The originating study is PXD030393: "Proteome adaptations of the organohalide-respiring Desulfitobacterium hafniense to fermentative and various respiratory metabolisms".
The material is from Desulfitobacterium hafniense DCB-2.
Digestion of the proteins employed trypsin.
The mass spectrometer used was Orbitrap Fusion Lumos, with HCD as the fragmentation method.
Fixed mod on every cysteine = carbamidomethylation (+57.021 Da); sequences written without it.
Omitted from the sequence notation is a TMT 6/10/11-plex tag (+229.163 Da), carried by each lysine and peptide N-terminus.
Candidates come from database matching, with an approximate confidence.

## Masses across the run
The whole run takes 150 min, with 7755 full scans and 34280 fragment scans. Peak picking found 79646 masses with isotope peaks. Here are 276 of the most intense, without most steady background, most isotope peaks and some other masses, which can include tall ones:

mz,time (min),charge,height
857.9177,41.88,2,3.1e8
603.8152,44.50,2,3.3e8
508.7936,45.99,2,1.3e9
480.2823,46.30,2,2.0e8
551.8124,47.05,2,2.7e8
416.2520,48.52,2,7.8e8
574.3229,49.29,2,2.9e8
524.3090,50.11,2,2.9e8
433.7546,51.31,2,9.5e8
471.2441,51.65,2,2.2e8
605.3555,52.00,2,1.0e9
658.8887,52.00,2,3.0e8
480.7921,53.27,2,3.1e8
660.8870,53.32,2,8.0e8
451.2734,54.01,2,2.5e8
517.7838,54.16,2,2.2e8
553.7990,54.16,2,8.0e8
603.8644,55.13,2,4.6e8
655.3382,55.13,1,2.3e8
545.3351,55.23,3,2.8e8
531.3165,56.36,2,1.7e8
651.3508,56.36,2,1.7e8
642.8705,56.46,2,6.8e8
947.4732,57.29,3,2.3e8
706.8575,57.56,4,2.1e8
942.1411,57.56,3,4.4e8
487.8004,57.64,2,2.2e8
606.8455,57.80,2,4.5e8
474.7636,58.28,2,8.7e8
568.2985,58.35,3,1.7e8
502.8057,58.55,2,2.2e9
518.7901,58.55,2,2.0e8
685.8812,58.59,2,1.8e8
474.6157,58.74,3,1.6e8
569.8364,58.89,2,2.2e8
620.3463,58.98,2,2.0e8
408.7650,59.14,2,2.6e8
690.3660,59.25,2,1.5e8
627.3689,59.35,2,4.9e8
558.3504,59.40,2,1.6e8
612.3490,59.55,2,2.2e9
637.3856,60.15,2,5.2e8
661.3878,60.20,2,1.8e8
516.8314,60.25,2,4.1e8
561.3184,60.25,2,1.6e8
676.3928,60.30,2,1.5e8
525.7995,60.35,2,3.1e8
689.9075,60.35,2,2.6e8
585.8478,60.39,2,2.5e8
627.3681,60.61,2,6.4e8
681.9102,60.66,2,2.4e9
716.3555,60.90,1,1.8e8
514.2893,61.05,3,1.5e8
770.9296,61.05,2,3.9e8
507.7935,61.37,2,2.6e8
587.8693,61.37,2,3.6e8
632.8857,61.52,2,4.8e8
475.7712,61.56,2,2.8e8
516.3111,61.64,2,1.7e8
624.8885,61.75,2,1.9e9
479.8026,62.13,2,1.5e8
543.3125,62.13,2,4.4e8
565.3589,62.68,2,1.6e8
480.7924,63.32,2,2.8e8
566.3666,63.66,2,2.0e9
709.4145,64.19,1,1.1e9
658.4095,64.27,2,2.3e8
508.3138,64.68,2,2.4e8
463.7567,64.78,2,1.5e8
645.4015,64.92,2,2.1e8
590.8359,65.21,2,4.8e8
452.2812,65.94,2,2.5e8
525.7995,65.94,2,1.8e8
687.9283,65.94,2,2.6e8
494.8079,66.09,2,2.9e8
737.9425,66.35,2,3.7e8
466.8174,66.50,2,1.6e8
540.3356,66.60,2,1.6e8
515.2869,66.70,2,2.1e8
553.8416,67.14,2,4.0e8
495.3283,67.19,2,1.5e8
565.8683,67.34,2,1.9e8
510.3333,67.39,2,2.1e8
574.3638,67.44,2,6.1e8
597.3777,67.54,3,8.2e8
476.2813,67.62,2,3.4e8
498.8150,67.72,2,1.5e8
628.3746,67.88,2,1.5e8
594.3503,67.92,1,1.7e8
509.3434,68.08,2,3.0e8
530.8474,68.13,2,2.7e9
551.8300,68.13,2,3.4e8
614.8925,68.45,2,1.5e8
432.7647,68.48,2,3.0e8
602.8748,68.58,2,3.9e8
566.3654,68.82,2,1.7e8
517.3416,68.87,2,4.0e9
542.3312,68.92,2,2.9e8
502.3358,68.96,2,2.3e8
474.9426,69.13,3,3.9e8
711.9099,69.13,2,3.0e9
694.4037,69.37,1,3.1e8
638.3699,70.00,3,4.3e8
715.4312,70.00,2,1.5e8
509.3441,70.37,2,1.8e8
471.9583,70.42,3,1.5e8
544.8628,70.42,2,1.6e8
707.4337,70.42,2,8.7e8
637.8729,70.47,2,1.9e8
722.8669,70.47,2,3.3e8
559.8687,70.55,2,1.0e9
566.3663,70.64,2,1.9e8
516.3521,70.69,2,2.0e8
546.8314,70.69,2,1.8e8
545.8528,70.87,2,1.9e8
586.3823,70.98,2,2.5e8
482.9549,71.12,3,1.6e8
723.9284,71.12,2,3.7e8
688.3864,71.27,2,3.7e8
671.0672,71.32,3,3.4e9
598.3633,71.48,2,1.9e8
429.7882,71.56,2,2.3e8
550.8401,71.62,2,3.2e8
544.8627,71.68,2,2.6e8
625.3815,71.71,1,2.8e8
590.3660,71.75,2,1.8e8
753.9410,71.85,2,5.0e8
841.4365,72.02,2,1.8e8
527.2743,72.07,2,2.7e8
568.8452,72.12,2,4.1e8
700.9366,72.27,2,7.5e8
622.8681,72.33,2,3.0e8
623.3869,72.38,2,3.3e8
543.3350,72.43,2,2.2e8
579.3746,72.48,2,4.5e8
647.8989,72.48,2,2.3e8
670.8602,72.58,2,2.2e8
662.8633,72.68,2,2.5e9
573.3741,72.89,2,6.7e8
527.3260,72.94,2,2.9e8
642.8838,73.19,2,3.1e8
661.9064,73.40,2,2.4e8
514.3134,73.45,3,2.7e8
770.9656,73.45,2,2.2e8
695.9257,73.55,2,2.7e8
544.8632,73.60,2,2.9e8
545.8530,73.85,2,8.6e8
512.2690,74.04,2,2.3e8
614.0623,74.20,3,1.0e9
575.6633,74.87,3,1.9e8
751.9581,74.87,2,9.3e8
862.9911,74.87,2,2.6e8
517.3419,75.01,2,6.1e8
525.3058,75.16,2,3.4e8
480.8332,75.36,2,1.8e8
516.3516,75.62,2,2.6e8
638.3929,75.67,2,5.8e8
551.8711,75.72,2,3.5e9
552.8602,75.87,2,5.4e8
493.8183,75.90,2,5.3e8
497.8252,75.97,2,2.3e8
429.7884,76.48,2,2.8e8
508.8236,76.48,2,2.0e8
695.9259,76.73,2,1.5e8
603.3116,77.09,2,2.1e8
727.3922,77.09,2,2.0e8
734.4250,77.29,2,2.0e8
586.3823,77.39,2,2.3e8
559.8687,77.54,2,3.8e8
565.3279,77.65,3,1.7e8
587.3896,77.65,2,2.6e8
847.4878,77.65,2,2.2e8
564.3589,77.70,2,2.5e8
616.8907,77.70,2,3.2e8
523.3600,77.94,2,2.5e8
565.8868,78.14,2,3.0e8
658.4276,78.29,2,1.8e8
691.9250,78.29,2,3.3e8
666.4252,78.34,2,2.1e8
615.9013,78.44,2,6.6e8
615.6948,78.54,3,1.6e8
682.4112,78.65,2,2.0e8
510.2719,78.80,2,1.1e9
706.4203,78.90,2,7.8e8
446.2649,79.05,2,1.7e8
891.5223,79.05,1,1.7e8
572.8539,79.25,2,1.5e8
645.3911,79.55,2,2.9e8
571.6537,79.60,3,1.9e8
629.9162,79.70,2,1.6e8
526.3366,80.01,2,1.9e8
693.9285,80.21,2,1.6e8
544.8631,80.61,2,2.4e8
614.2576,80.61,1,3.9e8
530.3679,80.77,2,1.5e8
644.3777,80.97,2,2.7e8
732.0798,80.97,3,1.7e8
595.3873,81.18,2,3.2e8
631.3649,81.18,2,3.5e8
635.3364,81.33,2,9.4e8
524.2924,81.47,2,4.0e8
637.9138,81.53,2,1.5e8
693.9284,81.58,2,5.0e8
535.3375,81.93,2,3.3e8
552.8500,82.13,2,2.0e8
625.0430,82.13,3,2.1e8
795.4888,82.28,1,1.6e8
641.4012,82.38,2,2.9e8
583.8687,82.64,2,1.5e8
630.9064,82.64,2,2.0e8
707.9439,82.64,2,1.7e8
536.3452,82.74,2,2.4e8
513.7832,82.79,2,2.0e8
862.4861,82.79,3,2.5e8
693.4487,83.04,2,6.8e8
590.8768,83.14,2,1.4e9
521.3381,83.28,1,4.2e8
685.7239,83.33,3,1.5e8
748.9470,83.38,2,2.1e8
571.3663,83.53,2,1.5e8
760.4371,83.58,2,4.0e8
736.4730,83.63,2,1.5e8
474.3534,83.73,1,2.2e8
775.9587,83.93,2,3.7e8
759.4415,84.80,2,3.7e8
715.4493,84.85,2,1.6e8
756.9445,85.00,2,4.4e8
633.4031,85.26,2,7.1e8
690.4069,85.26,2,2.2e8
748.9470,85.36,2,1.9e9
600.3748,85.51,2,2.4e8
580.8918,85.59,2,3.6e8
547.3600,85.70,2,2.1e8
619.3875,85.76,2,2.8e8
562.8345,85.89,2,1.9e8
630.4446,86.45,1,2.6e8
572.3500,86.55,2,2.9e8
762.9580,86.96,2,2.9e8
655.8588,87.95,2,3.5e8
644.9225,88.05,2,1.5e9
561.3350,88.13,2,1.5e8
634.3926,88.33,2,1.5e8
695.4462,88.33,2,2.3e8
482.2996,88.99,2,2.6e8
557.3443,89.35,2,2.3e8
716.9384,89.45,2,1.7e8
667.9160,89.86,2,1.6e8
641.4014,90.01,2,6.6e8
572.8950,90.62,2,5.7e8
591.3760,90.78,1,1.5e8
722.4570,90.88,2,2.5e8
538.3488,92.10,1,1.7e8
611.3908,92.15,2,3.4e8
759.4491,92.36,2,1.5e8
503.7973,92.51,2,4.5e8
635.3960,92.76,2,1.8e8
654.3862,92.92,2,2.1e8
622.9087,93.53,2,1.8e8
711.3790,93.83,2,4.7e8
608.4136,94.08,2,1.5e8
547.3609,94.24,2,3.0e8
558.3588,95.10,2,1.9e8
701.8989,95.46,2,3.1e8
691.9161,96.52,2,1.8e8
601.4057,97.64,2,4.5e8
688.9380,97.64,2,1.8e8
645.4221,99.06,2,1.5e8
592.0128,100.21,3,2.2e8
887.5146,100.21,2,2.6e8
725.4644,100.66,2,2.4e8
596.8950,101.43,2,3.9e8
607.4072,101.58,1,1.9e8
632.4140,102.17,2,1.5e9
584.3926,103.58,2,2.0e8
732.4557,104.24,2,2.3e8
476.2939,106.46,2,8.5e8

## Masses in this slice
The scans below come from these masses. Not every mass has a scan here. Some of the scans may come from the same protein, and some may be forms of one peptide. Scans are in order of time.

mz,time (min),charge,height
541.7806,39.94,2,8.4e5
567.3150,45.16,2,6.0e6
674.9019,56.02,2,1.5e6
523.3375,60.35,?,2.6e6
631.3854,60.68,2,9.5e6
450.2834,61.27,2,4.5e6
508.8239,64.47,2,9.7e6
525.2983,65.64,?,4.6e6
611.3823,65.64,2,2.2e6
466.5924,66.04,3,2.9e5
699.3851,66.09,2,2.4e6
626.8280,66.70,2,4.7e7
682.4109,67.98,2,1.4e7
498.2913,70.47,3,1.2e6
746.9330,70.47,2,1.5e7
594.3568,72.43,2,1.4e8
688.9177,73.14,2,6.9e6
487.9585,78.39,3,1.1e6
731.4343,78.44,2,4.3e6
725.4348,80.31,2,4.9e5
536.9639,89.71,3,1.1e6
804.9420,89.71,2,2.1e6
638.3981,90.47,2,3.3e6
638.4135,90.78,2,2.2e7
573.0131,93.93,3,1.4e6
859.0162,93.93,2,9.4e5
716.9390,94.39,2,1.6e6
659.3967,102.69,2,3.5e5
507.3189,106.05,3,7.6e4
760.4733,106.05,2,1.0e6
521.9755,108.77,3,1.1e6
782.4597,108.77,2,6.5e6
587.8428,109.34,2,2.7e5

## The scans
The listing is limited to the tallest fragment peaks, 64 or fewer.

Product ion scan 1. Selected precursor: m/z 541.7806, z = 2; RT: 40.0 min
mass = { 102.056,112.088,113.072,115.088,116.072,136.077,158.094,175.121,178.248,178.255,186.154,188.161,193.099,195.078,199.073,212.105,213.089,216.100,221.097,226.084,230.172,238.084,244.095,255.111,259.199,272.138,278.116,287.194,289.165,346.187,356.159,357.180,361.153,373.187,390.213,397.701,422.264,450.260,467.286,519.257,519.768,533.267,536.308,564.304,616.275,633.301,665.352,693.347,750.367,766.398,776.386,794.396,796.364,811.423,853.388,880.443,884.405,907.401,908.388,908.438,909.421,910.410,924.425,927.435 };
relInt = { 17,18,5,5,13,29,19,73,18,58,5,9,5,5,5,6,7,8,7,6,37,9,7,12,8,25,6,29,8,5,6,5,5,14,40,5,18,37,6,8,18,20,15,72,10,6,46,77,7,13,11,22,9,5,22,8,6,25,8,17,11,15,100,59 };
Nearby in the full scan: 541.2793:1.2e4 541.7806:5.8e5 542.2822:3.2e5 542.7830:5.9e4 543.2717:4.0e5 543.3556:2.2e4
Putative peptide: GYNETNR (99%)
Source protein: Methyltransferase type 12 (Dhaf_4464, B8FVR5)
Annotated peaks:
- 102.056: E immonium
- 112.088: R-NH3 immonium
- 136.077: Y immonium
- 158.094: y1-NH3
- 175.121: y1
- 216.100: internal TN
- 226.084: internal NE-H2O
- 230.172: cleaved tag
- 244.095: internal NE
- 259.199: a1
- 272.138: y2-NH3
- 278.116: internal YN
- 287.194: b1
- 289.165: y2
- 373.187: y3-NH3
- 390.213: y3
- 422.264: a2
- 450.260: b2
- 519.257: y4
- 533.267: precursor-NH3^2+
- 536.308: a3
- 564.304: b3
- 616.275: y5-NH3
- 633.301: y5
- 665.352: a4
- 693.347: b4
- 766.398: a5
- 776.386: b5-H2O
- 794.396: b5
- 796.364: y6
- 880.443: a6
- 908.438: b6

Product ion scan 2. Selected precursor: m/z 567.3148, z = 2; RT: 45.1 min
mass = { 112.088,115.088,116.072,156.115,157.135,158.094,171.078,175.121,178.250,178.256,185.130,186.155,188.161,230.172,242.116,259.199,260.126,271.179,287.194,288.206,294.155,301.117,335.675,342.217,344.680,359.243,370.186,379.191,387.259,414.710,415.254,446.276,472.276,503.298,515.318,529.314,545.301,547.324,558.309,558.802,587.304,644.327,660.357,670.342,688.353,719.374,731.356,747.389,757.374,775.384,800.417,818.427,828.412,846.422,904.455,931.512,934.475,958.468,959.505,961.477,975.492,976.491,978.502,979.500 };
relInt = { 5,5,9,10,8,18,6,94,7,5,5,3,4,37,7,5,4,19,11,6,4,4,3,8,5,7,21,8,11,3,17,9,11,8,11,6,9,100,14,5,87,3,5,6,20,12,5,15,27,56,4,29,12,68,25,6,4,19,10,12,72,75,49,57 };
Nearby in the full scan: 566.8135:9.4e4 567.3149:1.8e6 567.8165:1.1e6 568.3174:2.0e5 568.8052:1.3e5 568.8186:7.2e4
Putative peptide: GQGDTSAIR (99%)
Source protein: 1-acyl-sn-glycerol-3-phosphate acyltransferase (Dhaf_3386, B8G2Q4)
Annotated peaks:
- 112.088: R-NH3 immonium
- 157.135: internal AI-CO
- 158.094: y1-NH3
- 175.121: y1
- 185.130: internal AI
- 230.172: cleaved tag
- 242.116: internal TSA-H2O
- 259.199: a1
- 260.126: internal TSA
- 271.179: y2-NH3
- 287.194: b1
- 288.206: y2
- 301.117: internal QGD
- 342.217: y3-NH3
- 359.243: y3
- 387.259: a2
- 415.254: b2
- 446.276: y4
- 472.276: b3
- 529.314: y5-H2O
- 547.324: y5
- 558.309: precursor-H2O^2+
- 558.802: precursor-NH3^2+
- 587.304: b4
- 660.357: a5
- 670.342: b5-H2O
- 688.353: b5
- 719.374: y7
- 747.389: a6
- 757.374: b6-H2O
- 775.384: b6
- 818.427: a7
- 828.412: b7-H2O
- 846.422: b7
- 931.512: a8
- 959.505: b8

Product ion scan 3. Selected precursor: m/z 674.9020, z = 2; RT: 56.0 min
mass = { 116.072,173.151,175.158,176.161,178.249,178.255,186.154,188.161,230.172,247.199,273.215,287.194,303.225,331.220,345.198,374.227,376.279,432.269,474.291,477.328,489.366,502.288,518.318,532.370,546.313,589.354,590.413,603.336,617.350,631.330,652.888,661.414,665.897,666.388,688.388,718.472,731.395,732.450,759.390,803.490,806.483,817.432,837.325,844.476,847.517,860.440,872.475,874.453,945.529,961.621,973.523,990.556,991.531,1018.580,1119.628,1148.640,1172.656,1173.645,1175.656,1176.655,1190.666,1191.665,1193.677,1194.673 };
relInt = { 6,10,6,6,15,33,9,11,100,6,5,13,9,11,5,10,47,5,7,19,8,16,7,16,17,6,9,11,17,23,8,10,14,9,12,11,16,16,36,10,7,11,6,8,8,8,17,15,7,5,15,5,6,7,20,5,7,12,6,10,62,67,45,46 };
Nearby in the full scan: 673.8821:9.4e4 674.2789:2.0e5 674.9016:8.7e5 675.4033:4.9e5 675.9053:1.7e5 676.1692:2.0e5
Putative peptide: GSQEQITK (99%)
Source protein: Uncharacterized protein (Dhaf_3547, B8FQA4)
Annotated peaks:
- 230.172: cleaved tag
- 287.194: b1
- 374.227: b2
- 376.279: y1
- 474.291: a3
- 477.328: y2
- 502.288: b3
- 590.413: y3
- 603.336: a4
- 631.330: b4
- 665.897: precursor-H2O^2+
- 666.388: precursor-NH3^2+
- 718.472: y4
- 731.395: a5
- 759.390: b5
- 844.476: a6
- 847.517: y5
- 872.475: b6
- 945.529: a7
- 973.523: b7

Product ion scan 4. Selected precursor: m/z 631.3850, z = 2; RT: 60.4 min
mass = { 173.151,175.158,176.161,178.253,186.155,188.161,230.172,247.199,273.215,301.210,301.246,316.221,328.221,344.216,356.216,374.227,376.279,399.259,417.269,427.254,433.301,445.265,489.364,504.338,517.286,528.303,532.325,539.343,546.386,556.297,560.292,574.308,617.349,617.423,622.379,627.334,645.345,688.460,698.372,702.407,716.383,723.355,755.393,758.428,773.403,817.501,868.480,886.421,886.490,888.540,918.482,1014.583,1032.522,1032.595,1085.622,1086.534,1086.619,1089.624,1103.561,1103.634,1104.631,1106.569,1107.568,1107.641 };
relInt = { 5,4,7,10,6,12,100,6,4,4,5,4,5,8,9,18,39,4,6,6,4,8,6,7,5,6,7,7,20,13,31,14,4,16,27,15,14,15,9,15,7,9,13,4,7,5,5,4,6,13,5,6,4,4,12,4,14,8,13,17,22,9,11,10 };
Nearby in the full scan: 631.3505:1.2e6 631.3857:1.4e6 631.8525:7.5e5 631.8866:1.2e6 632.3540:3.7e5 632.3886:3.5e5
Putative peptide: GSSPSIQK (55%)
Annotated peaks:
- 230.172: cleaved tag
- 344.216: y4-NH3^2+
- 356.216: b2-H2O
- 374.227: b2
- 376.279: y1
- 504.338: y2
- 617.349: a5
- 617.423: y3
- 622.379: precursor-H2O^2+
- 627.334: b5-H2O
- 645.345: b5
- 758.428: b6
- 868.480: b7-H2O
- 886.490: b7
- 888.540: y6

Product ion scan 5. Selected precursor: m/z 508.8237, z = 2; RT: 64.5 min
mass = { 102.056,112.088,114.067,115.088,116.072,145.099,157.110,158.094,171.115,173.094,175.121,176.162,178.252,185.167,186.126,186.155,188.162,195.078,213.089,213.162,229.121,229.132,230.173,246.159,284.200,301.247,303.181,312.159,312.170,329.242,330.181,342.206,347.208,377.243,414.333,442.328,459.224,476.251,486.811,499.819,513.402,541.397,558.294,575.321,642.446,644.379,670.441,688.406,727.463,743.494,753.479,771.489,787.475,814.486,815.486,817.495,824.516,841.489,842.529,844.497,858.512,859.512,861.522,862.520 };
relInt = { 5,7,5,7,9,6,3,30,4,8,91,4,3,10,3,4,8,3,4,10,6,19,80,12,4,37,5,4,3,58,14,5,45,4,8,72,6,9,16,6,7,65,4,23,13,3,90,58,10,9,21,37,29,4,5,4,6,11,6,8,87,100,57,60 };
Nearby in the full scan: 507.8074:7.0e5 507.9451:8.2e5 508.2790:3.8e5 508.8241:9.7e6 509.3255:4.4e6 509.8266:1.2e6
Putative peptide: VIVETAR (99%)
Source protein: PSP1 domain protein (Dhaf_0062, B8FY26)
Annotated peaks:
- 102.056: E immonium
- 112.088: R-NH3 immonium
- 145.099: internal TA-CO
- 157.110: y1-H2O
- 158.094: y1-NH3
- 173.094: internal TA
- 175.121: y1
- 185.167: internal IV-CO
- 213.162: internal IV
- 229.121: internal VE
- 229.132: y2-NH3
- 230.173: cleaved tag
- 246.159: y2
- 301.247: a1
- 329.242: b1
- 330.181: y3-NH3
- 342.206: internal IVE
- 347.208: y3
- 414.333: a2
- 442.328: b2
- 459.224: y4-NH3
- 476.251: y4
- 499.819: precursor-H2O^2+
- 513.402: a3
- 541.397: b3
- 558.294: y5-NH3
- 575.321: y5
- 642.446: a4
- 670.441: b4
- 688.406: y6
- 743.494: a5
- 753.479: b5-H2O
- 771.489: b5
- 824.516: b6-H2O
- 842.529: b6

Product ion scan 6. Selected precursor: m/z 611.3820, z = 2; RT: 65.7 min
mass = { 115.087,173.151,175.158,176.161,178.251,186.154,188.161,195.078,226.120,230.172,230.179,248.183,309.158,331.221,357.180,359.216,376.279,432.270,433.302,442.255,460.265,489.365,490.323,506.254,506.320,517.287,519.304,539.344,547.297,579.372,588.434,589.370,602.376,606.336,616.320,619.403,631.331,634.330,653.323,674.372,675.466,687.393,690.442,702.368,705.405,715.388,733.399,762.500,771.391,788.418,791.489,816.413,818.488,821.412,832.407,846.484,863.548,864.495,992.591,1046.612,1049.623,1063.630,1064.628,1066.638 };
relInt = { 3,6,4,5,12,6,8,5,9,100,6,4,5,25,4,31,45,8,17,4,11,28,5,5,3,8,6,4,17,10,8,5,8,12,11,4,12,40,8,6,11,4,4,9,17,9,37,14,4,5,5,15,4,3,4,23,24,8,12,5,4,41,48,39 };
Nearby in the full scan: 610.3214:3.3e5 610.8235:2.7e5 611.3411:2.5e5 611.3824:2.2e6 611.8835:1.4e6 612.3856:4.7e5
Putative peptide: ETSSVLK (99%)
Source protein: Type I restriction enzyme endonuclease subunit (Dhaf_3955, B8FSI0)
Annotated peaks:
- 230.172: cleaved tag
- 331.221: a1
- 359.216: b1
- 376.279: y1
- 442.255: b2-H2O
- 460.265: b2
- 489.365: y2
- 519.304: a3
- 547.297: b3
- 588.434: y3
- 602.376: precursor-H2O^2+
- 606.336: a4
- 616.320: b4-H2O
- 634.330: b4
- 675.466: y4
- 705.405: a5
- 715.388: b5-H2O
- 733.399: b5
- 762.500: y5
- 818.488: a6
- 846.484: b6
- 863.548: y6

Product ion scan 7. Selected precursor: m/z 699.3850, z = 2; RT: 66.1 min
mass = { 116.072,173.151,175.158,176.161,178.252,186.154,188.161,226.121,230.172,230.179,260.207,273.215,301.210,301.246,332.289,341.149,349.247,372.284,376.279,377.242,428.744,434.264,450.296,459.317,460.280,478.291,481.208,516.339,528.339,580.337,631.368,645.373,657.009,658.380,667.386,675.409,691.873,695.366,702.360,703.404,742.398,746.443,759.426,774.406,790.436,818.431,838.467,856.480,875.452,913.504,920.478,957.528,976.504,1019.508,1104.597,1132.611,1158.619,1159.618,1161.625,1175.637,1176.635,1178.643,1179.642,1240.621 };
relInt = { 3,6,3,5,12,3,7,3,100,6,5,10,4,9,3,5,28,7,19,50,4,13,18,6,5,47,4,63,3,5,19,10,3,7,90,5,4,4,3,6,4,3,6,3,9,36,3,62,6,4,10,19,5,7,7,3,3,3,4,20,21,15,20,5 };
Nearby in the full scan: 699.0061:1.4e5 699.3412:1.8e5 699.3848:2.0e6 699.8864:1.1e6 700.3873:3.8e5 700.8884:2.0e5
Putative peptide: FTPQDGM[Oxidation]K (99%)
Source protein: Exodeoxyribonuclease 7 large subunit (xseA, Q24V00)
Annotated peaks:
- 230.172: cleaved tag
- 341.149: internal PQD
- 349.247: a1
- 376.279: y1
- 377.242: b1
- 450.296: a2
- 459.317: y2-CH4SO
- 460.280: b2-H2O
- 478.291: b2
- 516.339: y3-CH4SO
- 580.337: y3
- 631.368: y4-CH4SO
- 667.386: precursor-CH4SO^2+
- 675.409: a4
- 695.366: y4
- 703.404: b4
- 759.426: y5-CH4SO
- 790.436: a5
- 818.431: b5
- 856.480: y6-CH4SO
- 875.452: b6
- 920.478: y6
- 957.528: y7-CH4SO

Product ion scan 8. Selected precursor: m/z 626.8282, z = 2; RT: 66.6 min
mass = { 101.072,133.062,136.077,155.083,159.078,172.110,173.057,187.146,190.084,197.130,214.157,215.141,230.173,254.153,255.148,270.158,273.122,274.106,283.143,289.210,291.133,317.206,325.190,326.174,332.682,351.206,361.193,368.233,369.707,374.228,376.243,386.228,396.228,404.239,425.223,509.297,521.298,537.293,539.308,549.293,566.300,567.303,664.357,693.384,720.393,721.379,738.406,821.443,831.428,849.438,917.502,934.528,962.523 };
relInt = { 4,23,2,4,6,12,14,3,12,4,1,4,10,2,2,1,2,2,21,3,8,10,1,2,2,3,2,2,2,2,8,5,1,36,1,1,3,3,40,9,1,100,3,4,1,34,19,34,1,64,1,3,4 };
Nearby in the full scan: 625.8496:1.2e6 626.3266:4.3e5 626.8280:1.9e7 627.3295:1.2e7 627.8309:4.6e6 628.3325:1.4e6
Putative peptide: no confident match

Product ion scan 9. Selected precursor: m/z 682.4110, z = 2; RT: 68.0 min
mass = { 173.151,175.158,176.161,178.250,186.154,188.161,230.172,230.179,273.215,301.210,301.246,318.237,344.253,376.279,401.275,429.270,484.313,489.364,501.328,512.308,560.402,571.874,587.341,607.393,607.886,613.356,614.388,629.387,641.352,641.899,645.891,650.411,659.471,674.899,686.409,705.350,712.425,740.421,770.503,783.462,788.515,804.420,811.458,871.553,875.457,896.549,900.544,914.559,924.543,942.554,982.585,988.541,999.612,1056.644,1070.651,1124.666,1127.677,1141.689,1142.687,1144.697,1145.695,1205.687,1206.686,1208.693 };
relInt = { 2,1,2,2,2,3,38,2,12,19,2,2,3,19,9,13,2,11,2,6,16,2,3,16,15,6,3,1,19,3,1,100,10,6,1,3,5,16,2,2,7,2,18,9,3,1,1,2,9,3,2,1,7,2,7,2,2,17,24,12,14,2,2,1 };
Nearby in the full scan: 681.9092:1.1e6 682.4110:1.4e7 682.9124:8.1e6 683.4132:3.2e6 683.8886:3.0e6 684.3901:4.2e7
Putative peptide: AQM[Oxidation]EVALK (99%)
Source protein: Methyltransferase type 12 (Dhaf_4464, B8FVR5)
Annotated peaks:
- 230.172: cleaved tag
- 273.215: a1
- 301.210: b1
- 376.279: y1
- 401.275: a2
- 429.270: b2
- 489.364: y2
- 512.308: b3-CH4SO
- 560.402: y3
- 641.352: b4-CH4SO
- 650.411: precursor-CH4SO^2+
- 659.471: y4
- 705.350: b4
- 740.421: b5-CH4SO
- 770.503: y5-H2O
- 788.515: y5
- 804.420: b5
- 811.458: b6-CH4SO
- 871.553: y6-CH4SO
- 875.457: b6
- 924.543: b7-CH4SO
- 988.541: b7
- 999.612: y7-CH4SO

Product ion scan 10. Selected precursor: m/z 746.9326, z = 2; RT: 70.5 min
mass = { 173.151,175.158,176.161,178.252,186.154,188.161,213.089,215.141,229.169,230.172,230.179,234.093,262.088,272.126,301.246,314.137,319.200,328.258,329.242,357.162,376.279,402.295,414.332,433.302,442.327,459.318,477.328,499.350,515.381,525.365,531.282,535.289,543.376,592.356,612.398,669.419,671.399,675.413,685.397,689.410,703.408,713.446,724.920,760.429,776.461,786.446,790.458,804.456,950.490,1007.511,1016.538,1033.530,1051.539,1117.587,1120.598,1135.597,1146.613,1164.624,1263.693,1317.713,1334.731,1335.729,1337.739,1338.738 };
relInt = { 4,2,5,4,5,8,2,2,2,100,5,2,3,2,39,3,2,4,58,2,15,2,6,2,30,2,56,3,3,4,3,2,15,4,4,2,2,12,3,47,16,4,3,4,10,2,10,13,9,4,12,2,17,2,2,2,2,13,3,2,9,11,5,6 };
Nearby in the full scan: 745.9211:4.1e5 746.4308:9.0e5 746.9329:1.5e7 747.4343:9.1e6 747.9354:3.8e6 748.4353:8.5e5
Putative peptide: VITCTPDTK (99%)
Source protein: CBS domain containing protein (Dhaf_4941, B8G0J8)
Annotated peaks:
- 213.089: internal PD
- 215.141: internal IT
- 230.172: cleaved tag
- 234.093: internal TC-CO
- 262.088: internal TC
- 301.246: a1
- 314.137: internal TPD
- 329.242: b1
- 376.279: y1
- 414.332: a2
- 442.327: b2
- 459.318: y2-H2O
- 477.328: y2
- 515.381: a3
- 525.365: b3-H2O
- 543.376: b3
- 592.356: y3
- 671.399: y4-H2O
- 675.413: a4
- 685.397: b4-H2O
- 689.410: y4
- 703.408: b4
- 776.461: a5
- 786.446: b5-H2O
- 790.458: y5
- 804.456: b5
- 950.490: y6
- 1016.538: b7
- 1033.530: y7-H2O
- 1051.539: y7
- 1117.587: b8
- 1146.613: y8-H2O
- 1164.624: y8

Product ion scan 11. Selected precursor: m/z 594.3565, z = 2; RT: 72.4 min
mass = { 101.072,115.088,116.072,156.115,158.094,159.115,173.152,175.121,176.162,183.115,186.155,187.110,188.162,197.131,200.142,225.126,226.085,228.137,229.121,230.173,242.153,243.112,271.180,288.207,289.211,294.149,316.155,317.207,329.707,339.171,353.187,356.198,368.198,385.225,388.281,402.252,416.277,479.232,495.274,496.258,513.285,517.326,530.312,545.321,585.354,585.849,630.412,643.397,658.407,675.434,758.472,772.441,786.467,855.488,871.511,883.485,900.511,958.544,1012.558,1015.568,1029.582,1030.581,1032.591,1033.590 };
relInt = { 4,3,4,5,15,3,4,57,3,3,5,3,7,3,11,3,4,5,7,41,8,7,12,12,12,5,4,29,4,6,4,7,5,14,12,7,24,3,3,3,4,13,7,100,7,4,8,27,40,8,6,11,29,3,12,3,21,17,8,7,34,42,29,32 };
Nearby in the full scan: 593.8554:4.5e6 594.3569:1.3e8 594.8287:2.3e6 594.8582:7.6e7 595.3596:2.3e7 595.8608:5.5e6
Putative peptide: SVELQNLR (99%)
Source protein: UPF0342 protein DSY1594 (DSY1594, Q24X59)
Annotated peaks:
- 101.072: Q immonium
- 158.094: y1-NH3
- 175.121: y1
- 200.142: internal NL-CO
- 228.137: internal NL
- 229.121: internal VE
- 230.173: cleaved tag
- 242.153: internal LQ
- 243.112: internal QN
- 271.180: y2-NH3
- 288.207: y2
- 289.211: a1
- 317.207: b1
- 356.198: internal LQN
- 385.225: y3-NH3
- 388.281: a2
- 402.252: y3
- 416.277: b2
- 513.285: y4-NH3
- 517.326: a3
- 530.312: y4
- 545.321: b3
- 585.354: precursor-H2O^2+
- 585.849: precursor-NH3^2+
- 630.412: a4
- 643.397: y5
- 658.407: b4
- 758.472: a5
- 772.441: y6
- 786.467: b5
- 871.511: y7
- 883.485: b6-NH3
- 900.511: b6

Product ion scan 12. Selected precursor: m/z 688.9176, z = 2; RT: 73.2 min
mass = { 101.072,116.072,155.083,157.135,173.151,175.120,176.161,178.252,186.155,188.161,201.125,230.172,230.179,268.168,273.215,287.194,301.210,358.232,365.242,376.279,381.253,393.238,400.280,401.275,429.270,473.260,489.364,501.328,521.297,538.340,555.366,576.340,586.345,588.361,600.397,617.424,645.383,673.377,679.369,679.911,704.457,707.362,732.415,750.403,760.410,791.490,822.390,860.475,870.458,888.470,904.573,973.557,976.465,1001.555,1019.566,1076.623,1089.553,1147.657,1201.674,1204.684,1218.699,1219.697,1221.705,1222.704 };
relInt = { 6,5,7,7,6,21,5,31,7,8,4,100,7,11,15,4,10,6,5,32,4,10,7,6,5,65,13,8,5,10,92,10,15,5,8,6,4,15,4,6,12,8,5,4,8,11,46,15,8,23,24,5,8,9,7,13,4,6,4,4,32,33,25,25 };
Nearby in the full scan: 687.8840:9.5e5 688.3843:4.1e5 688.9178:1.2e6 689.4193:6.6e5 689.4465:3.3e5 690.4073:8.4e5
Putative peptide: AGDLSSQLK (99%)
Source protein: PDZ domain-containing protein (Dhaf_3382, B8G2Q0)
Annotated peaks:
- 101.072: Q immonium
- 230.172: cleaved tag
- 273.215: a1
- 301.210: b1
- 358.232: b2
- 376.279: y1
- 473.260: b3
- 489.364: y2
- 586.345: b4
- 600.397: y3-NH3
- 617.424: y3
- 645.383: a5
- 673.377: b5
- 679.911: precursor-H2O^2+
- 704.457: y4
- 732.415: a6
- 760.410: b6
- 791.490: y5
- 860.475: a7
- 870.458: b7-H2O
- 888.470: b7
- 904.573: y6
- 973.557: a8
- 1001.555: b8
- 1076.623: y8

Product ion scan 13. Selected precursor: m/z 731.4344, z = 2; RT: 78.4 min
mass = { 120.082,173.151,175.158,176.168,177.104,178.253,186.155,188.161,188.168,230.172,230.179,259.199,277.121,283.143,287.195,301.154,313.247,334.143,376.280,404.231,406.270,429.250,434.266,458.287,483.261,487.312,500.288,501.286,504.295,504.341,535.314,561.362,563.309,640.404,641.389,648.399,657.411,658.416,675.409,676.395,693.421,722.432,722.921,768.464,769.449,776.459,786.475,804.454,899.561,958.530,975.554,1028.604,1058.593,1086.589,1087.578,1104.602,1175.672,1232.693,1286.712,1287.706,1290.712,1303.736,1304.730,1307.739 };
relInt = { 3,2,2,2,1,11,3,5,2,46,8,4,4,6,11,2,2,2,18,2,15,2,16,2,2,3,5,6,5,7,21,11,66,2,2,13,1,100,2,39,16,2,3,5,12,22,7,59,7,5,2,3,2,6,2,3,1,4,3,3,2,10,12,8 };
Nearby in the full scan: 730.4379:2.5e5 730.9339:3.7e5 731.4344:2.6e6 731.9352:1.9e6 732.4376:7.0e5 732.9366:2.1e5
Putative peptide: GFELQPGQK (99%)
Source protein: Orotate phosphoribosyltransferase (pyrE, B8FT06)
Annotated peaks:
- 120.082: F immonium
- 230.172: cleaved tag
- 259.199: a1
- 277.121: internal FE
- 283.143: internal QPG
- 287.195: b1
- 376.280: y1
- 406.270: a2
- 434.266: b2
- 487.312: y2-NH3
- 504.341: y2
- 535.314: a3
- 561.362: y3
- 563.309: b3
- 640.404: y4-H2O
- 641.389: y4-NH3
- 648.399: a4
- 658.416: y4
- 676.395: b4
- 722.432: precursor-H2O^2+
- 722.921: precursor-NH3^2+
- 769.449: y5-NH3
- 776.459: a5
- 786.475: y5
- 804.454: b5
- 899.561: y6
- 958.530: b7
- 1028.604: y7
- 1058.593: a8
- 1086.589: b8
- 1175.672: y8

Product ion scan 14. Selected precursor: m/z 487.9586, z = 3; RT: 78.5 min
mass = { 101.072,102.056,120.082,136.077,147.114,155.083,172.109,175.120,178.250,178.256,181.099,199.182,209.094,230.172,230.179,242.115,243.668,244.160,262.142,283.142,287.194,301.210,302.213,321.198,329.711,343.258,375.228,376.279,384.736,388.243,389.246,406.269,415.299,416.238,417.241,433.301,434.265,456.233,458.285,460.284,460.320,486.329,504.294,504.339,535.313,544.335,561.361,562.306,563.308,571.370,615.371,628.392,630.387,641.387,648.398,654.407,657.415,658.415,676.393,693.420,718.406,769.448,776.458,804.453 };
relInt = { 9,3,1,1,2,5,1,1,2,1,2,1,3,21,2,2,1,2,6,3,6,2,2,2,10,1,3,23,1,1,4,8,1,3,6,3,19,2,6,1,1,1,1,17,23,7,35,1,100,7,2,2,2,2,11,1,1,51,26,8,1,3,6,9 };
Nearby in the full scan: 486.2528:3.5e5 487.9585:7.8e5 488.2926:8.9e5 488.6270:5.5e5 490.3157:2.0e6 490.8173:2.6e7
Same neutral mass as scan 13, at another charge and at about the same time. Shared peaks include that scan's b2, b3, b4, b5, y1, y2, y3 and y4.
Putative peptide: GFELQPGQK (99%)
Source protein: Orotate phosphoribosyltransferase (pyrE, B8FT06)
Annotated peaks:
- 101.072: Q immonium
- 102.056: E immonium
- 120.082: F immonium
- 155.083: internal PG
- 230.172: cleaved tag
- 244.160: y2-NH3^2+
- 283.142: internal QPG
- 287.194: b1
- 321.198: y4-NH3^2+
- 329.711: y4^2+
- 376.279: y1
- 406.269: a2
- 434.265: b2
- 486.329: y2-H2O
- 504.339: y2
- 535.313: a3
- 544.335: y3-NH3
- 561.361: y3
- 563.308: b3
- 641.387: y4-NH3
- 648.398: a4
- 658.415: y4
- 676.393: b4
- 769.448: y5-NH3
- 776.458: a5
- 804.453: b5

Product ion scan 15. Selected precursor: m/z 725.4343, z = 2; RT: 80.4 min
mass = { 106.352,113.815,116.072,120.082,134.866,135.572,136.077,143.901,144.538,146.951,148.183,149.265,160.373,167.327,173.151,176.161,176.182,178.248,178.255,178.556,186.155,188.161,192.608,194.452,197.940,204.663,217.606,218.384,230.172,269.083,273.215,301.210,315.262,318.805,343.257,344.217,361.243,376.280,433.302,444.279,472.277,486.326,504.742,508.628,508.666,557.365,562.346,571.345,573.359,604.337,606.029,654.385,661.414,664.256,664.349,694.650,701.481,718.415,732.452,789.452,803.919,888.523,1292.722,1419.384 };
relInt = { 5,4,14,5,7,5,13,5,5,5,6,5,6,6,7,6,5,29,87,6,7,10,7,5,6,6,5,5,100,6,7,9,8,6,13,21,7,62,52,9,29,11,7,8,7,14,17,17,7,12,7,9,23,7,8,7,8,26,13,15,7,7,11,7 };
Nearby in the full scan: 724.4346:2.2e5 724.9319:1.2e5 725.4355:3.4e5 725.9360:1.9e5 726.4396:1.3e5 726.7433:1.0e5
Putative peptide: NQVFAVADK (99%)
Source protein: Hydroxylamine reductase (hcp, B8FWP2)
Annotated peaks:
- 120.082: F immonium
- 230.172: cleaved tag
- 344.217: b1
- 376.280: y1
- 444.279: a2
- 472.277: b2
- 562.346: y3
- 571.345: b3
- 661.414: y4
- 718.415: b4
- 732.452: y5
- 789.452: b5
- 888.523: b6

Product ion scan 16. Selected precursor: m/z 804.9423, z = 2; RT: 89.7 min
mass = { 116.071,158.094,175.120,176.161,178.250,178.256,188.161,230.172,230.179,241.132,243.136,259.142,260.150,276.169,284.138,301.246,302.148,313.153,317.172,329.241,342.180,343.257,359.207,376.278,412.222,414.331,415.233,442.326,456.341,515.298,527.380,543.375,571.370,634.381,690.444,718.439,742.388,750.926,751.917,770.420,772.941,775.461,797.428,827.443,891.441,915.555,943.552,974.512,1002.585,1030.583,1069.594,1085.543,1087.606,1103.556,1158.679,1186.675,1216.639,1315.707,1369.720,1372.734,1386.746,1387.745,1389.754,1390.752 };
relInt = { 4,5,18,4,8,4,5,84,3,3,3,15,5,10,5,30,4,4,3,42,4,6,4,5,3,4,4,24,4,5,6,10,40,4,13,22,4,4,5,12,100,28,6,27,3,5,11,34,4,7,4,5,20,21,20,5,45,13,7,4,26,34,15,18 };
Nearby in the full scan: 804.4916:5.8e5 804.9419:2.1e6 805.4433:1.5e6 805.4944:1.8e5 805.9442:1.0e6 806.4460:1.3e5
Putative peptide: VLEFGPASGVM[Oxidation]TR (99%)
Source protein: Methyltransferase type 12 (Dhaf_4464, B8FVR5)
Annotated peaks:
- 158.094: y1-NH3
- 175.120: y1
- 230.172: cleaved tag
- 259.142: y2-NH3
- 276.169: y2
- 301.246: a1
- 313.153: internal GPAS
- 329.241: b1
- 359.207: y3-CH4SO
- 412.222: internal PASGV
- 414.331: a2
- 442.326: b2
- 515.298: y5-CH4SO
- 543.375: a3
- 571.370: b3
- 690.444: a4
- 718.439: b4
- 770.420: y8-CH4SO
- 772.941: precursor-CH4SO^2+
- 775.461: b5
- 827.443: y9-CH4SO
- 891.441: y9
- 915.555: a7
- 943.552: b7
- 974.512: y10-CH4SO
- 1002.585: a8
- 1030.583: b8
- 1069.594: b9-H2O
- 1087.606: b9
- 1103.556: y11-CH4SO
- 1158.679: a10
- 1186.675: b10
- 1216.639: y12-CH4SO
- 1315.707: b11-H2O

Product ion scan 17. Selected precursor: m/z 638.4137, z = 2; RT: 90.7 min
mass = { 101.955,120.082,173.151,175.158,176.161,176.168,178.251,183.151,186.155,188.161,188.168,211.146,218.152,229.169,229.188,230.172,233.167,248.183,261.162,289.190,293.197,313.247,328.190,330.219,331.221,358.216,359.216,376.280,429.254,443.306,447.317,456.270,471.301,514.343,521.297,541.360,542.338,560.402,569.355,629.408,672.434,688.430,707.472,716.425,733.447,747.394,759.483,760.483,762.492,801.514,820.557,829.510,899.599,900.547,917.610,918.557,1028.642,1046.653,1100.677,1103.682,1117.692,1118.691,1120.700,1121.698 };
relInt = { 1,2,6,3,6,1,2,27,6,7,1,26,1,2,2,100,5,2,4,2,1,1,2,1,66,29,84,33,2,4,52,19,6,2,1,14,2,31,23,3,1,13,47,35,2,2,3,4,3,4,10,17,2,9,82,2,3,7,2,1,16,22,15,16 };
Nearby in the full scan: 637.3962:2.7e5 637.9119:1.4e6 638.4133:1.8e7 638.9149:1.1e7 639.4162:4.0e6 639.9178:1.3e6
Putative peptide: EPIFIAK (99%)
Source protein: Glutamate-1-semialdehyde 2,1-aminomutase (hemL, B8G2L6)
Annotated peaks:
- 120.082: F immonium
- 183.151: internal PI-CO
- 211.146: internal PI
- 230.172: cleaved tag
- 233.167: internal IF-CO
- 261.162: internal IF
- 331.221: a1
- 358.216: internal PIF
- 359.216: b1
- 376.280: y1
- 447.317: y2
- 456.270: b2
- 471.301: internal PIFI
- 541.360: a3
- 542.338: internal PIFIA
- 560.402: y3
- 569.355: b3
- 629.408: precursor-H2O^2+
- 688.430: a4
- 707.472: y4
- 716.425: b4
- 801.514: a5
- 820.557: y5
- 829.510: b5
- 900.547: b6
- 917.610: y6

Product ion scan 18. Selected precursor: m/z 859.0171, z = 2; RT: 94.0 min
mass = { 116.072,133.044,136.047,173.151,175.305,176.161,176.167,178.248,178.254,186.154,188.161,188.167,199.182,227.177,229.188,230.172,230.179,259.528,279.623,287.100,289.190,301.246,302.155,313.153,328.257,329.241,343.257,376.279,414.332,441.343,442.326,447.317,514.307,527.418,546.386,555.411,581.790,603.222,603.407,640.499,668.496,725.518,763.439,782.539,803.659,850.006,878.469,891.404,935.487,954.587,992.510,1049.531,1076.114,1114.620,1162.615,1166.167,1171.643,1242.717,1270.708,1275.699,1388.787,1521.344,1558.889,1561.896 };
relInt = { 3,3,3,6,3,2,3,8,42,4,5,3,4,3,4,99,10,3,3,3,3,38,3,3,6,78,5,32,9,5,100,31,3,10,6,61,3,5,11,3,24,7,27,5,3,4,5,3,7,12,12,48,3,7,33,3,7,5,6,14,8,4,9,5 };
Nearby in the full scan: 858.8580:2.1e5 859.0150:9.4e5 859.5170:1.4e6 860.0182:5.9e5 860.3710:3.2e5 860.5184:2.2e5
Putative peptide: VLIIGGGDCGVAK (99%)
Source protein: Polyamine aminopropyltransferase (speE, B8FZR1)
Annotated peaks:
- 133.044: C(cam) immonium
- 199.182: internal LI-CO
- 227.177: internal LI
- 230.172: cleaved tag
- 287.100: internal GGGD
- 301.246: a1
- 329.241: b1
- 376.279: y1
- 414.332: a2
- 442.326: b2
- 447.317: y2
- 527.418: a3
- 546.386: y3
- 555.411: b3
- 603.407: y4
- 640.499: a4
- 668.496: b4
- 725.518: b5
- 763.439: y5
- 782.539: b6
- 850.006: precursor-H2O^2+
- 878.469: y6
- 935.487: y7
- 954.587: b8
- 992.510: y8
- 1049.531: y9
- 1114.620: b9
- 1162.615: y10
- 1171.643: b10
- 1242.717: a11
- 1270.708: b11
- 1275.699: y11
- 1388.787: y12

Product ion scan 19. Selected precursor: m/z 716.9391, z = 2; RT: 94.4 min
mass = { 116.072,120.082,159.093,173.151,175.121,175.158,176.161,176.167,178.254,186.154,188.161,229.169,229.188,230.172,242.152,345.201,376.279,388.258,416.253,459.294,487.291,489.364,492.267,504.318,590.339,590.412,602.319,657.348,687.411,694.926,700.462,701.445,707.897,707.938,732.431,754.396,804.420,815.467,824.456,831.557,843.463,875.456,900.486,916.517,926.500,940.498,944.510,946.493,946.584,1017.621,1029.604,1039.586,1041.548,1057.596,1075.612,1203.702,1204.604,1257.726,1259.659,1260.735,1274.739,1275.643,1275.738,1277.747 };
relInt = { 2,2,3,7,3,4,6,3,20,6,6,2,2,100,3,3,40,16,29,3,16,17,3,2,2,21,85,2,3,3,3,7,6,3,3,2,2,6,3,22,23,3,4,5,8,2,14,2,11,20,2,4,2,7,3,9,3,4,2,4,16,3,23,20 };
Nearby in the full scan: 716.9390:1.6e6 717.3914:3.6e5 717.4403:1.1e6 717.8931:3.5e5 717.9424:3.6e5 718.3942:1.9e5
Putative peptide: WADIQTLK (99%)
Source protein: Uncharacterized protein (Dhaf_3547, B8FQA4)
Annotated peaks:
- 159.093: W immonium
- 230.172: cleaved tag
- 242.152: internal IQ
- 376.279: y1
- 388.258: a1
- 416.253: b1
- 459.294: a2
- 487.291: b2
- 489.364: y2
- 590.412: y3
- 602.319: b3
- 700.462: y4-H2O
- 701.445: y4-NH3
- 707.938: precursor-H2O^2+
- 815.467: a5
- 831.557: y5
- 843.463: b5
- 916.517: a6
- 926.500: b6-H2O
- 944.510: b6
- 946.584: y6
- 1017.621: y7
- 1029.604: a7
- 1039.586: b7-H2O
- 1057.596: b7

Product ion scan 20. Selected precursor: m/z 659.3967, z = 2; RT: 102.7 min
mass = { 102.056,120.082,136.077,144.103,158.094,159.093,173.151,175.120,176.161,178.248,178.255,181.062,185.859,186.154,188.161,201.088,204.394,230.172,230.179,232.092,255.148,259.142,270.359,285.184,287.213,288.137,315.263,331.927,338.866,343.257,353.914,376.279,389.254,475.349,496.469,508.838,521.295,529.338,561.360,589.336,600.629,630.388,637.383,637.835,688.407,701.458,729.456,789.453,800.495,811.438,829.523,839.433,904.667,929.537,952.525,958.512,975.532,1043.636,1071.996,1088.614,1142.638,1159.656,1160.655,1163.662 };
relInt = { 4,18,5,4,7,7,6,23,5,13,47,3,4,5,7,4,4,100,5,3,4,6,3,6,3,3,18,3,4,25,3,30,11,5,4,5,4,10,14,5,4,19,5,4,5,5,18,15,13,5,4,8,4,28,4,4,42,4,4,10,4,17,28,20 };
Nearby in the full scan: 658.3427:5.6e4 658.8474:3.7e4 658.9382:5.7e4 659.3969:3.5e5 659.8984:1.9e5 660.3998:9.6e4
Putative peptide: IWTVAELTR (99%)
Source protein: Exodeoxyribonuclease 7 large subunit (xseA, Q24V00)
Annotated peaks:
- 102.056: E immonium
- 158.094: y1-NH3
- 159.093: W immonium
- 175.120: y1
- 230.172: cleaved tag
- 259.142: y2-NH3
- 315.263: a1
- 343.257: b1
- 389.254: y3
- 529.338: b2
- 589.336: y5
- 630.388: b3
- 688.407: y6
- 701.458: a4
- 729.456: b4
- 789.453: y7
- 800.495: b5
- 929.537: b6
- 958.512: y8-NH3
- 975.532: y8

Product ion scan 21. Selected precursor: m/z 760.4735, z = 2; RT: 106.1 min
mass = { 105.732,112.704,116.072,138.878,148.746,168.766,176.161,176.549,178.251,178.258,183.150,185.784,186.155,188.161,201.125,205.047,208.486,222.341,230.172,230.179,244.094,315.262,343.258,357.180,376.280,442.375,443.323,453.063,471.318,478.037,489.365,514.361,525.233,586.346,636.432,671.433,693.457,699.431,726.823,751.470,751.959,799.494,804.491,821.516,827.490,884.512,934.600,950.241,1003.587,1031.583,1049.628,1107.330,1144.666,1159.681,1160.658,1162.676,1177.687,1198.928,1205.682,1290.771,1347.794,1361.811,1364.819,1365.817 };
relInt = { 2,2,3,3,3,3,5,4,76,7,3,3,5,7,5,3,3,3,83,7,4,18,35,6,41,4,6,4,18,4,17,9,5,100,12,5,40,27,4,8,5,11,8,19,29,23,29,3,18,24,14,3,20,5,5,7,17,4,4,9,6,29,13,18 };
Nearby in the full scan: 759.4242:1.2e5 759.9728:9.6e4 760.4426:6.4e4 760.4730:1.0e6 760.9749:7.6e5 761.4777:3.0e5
Putative peptide: LQDIQGFLK (99%)
Source protein: Putative rRNA methylase (Dhaf_3485, B8FQ42)
Annotated peaks:
- 230.172: cleaved tag
- 244.094: internal QD
- 315.262: a1
- 343.258: b1
- 357.180: internal QDI
- 376.280: y1
- 443.323: a2
- 471.318: b2
- 489.365: y2
- 586.346: b3
- 636.432: y3
- 671.433: a4
- 693.457: y4
- 699.431: b4
- 751.470: precursor-H2O^2+
- 751.959: precursor-NH3^2+
- 799.494: a5
- 804.491: y5-NH3
- 821.516: y5
- 827.490: b5
- 884.512: b6
- 934.600: y6
- 1003.587: a7
- 1031.583: b7
- 1049.628: y7
- 1144.666: b8
- 1159.681: y8-H2O
- 1160.658: y8-NH3
- 1177.687: y8

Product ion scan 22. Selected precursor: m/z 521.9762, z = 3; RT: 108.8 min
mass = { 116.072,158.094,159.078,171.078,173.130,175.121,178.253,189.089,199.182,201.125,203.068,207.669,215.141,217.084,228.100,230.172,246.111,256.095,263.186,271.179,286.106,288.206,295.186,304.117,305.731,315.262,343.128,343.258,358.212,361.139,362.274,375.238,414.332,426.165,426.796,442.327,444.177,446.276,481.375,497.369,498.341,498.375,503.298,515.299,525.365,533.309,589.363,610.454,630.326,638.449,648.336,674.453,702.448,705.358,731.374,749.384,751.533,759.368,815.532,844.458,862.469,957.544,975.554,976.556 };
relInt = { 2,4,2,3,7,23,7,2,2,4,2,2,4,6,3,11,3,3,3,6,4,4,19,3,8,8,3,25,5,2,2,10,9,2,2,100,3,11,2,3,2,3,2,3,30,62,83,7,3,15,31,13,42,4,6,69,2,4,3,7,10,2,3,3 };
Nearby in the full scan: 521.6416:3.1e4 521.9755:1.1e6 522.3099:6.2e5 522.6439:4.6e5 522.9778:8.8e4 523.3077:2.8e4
Putative peptide: LVM[Oxidation]LLTDSASIR (99%)
Source protein: Lysine--tRNA ligase (lysS, B8FZE8)
Annotated peaks:
- 158.094: y1-NH3
- 159.078: internal SA
- 173.130: internal SI-CO
- 175.121: y1
- 189.089: internal TD-CO
- 201.125: internal SI
- 203.068: internal DS
- 215.141: internal LT
- 217.084: internal TD
- 228.100: internal SAS-H2O
- 230.172: cleaved tag
- 246.111: internal SAS
- 271.179: y2-NH3
- 286.106: internal TDS-H2O
- 288.206: y2
- 304.117: internal TDS
- 315.262: a1
- 343.258: b1
- 358.212: y3-NH3
- 361.139: internal DSAS
- 375.238: y3
- 414.332: a2
- 442.327: b2
- 446.276: y4
- 515.299: y5-H2O
- 525.365: b3-CH4SO
- 533.309: y5
- 589.363: b3
- 630.326: y6-H2O
- 638.449: b4-CH4SO
- 648.336: y6
- 674.453: a4
- 702.448: b4
- 731.374: y7-H2O
- 749.384: y7
- 751.533: b5-CH4SO
- 815.532: b5
- 844.458: y8-H2O
- 862.469: y8
- 957.544: y9-H2O
- 975.554: y9
- 976.556: y9 iso1

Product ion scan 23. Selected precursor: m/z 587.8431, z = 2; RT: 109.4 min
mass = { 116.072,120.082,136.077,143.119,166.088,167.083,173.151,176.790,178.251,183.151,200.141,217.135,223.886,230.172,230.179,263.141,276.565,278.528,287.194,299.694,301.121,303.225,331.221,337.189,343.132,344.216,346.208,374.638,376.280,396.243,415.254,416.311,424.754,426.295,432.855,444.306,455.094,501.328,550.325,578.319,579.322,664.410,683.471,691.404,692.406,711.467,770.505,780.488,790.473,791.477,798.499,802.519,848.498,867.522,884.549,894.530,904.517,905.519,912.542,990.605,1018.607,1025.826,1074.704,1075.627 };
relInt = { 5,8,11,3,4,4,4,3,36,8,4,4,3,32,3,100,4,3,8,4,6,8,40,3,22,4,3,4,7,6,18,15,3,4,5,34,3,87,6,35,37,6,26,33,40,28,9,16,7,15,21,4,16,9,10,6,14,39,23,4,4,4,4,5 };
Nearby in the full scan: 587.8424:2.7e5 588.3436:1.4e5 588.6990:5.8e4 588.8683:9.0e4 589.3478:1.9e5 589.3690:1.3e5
Putative peptide: TIGPLSNPF (99%)
Source protein: Exodeoxyribonuclease 7 large subunit (xseA, Q24V00)
Annotated peaks:
- 120.082: F immonium
- 166.088: y1
- 230.172: cleaved tag
- 263.141: y2
- 303.225: a1
- 331.221: b1
- 416.311: a2
- 426.295: b2-H2O
- 444.306: b2
- 501.328: b3
- 683.471: a5
- 711.467: b5
- 770.505: a6
- 780.488: b6-H2O
- 798.499: b6
- 884.549: a7
- 894.530: b7-H2O
- 912.542: b7

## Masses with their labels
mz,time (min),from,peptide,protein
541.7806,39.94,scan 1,GYNETNR,Methyltransferase type 12 (B8FVR5)
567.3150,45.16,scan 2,GQGDTSAIR,1-acyl-sn-glycerol-3-phosphate acyltransferase (B8G2Q4)
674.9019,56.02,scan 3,GSQEQITK,Uncharacterized protein (B8FQA4)
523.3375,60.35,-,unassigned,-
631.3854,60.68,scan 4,GSSPSIQK (uncertain),-
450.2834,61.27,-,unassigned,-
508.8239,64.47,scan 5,VIVETAR,PSP1 domain protein (B8FY26)
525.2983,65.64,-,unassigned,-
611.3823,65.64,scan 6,ETSSVLK,Type I restriction enzyme endonuclease subunit (B8FSI0)
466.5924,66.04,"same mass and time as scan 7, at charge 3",FTPQDGM[Oxidation]K,xseA
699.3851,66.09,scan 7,FTPQDGM[Oxidation]K,xseA
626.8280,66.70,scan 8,unassigned,-
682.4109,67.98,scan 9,AQM[Oxidation]EVALK,Methyltransferase type 12 (B8FVR5)
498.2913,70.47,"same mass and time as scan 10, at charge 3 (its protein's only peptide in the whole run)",VITCTPDTK,CBS domain containing protein (B8G0J8) (rests on one peptide)
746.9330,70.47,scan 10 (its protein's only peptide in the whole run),VITCTPDTK,CBS domain containing protein (B8G0J8) (rests on one peptide)
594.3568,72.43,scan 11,SVELQNLR,DSY1594
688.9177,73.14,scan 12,AGDLSSQLK,PDZ domain-containing protein (B8G2Q0)
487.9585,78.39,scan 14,GFELQPGQK,pyrE
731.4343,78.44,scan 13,GFELQPGQK,pyrE
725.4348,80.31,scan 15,NQVFAVADK,hcp
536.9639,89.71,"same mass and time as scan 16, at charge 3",VLEFGPASGVM[Oxidation]TR,Methyltransferase type 12 (B8FVR5)
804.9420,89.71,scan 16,VLEFGPASGVM[Oxidation]TR,Methyltransferase type 12 (B8FVR5)
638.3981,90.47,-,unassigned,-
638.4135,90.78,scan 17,EPIFIAK,hemL
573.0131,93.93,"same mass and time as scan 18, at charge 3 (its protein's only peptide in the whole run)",VLIIGGGDCGVAK,speE (rests on one peptide)
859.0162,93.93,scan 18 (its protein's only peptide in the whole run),VLIIGGGDCGVAK,speE (rests on one peptide)
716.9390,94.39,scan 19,WADIQTLK,Uncharacterized protein (B8FQA4)
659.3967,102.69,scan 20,IWTVAELTR,xseA
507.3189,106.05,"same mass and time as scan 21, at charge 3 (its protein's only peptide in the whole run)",LQDIQGFLK,Putative rRNA methylase (B8FQ42) (rests on one peptide)
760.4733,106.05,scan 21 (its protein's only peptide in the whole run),LQDIQGFLK,Putative rRNA methylase (B8FQ42) (rests on one peptide)
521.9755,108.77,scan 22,LVM[Oxidation]LLTDSASIR,lysS
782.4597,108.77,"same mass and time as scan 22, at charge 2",LVM[Oxidation]LLTDSASIR,lysS
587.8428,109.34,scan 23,TIGPLSNPF,xseA

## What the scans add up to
- Scans 1, 9 and 16: 3 peptides of Methyltransferase type 12 (Dhaf_4464, B8FVR5). These scans cover residues 37-49, 267-273 and 404-411 of its 543 residues.
- Scans 3 and 19: 2 peptides of Uncharacterized protein (Dhaf_3547, B8FQA4). These scans cover residues 32-39 and 129-136 of its 200 residues.
- Scans 7, 20 and 23: 3 peptides of Exodeoxyribonuclease 7 large subunit (xseA, Q24V00). These scans cover residues 7-15, 73-80 and 302-310 of its 406 residues.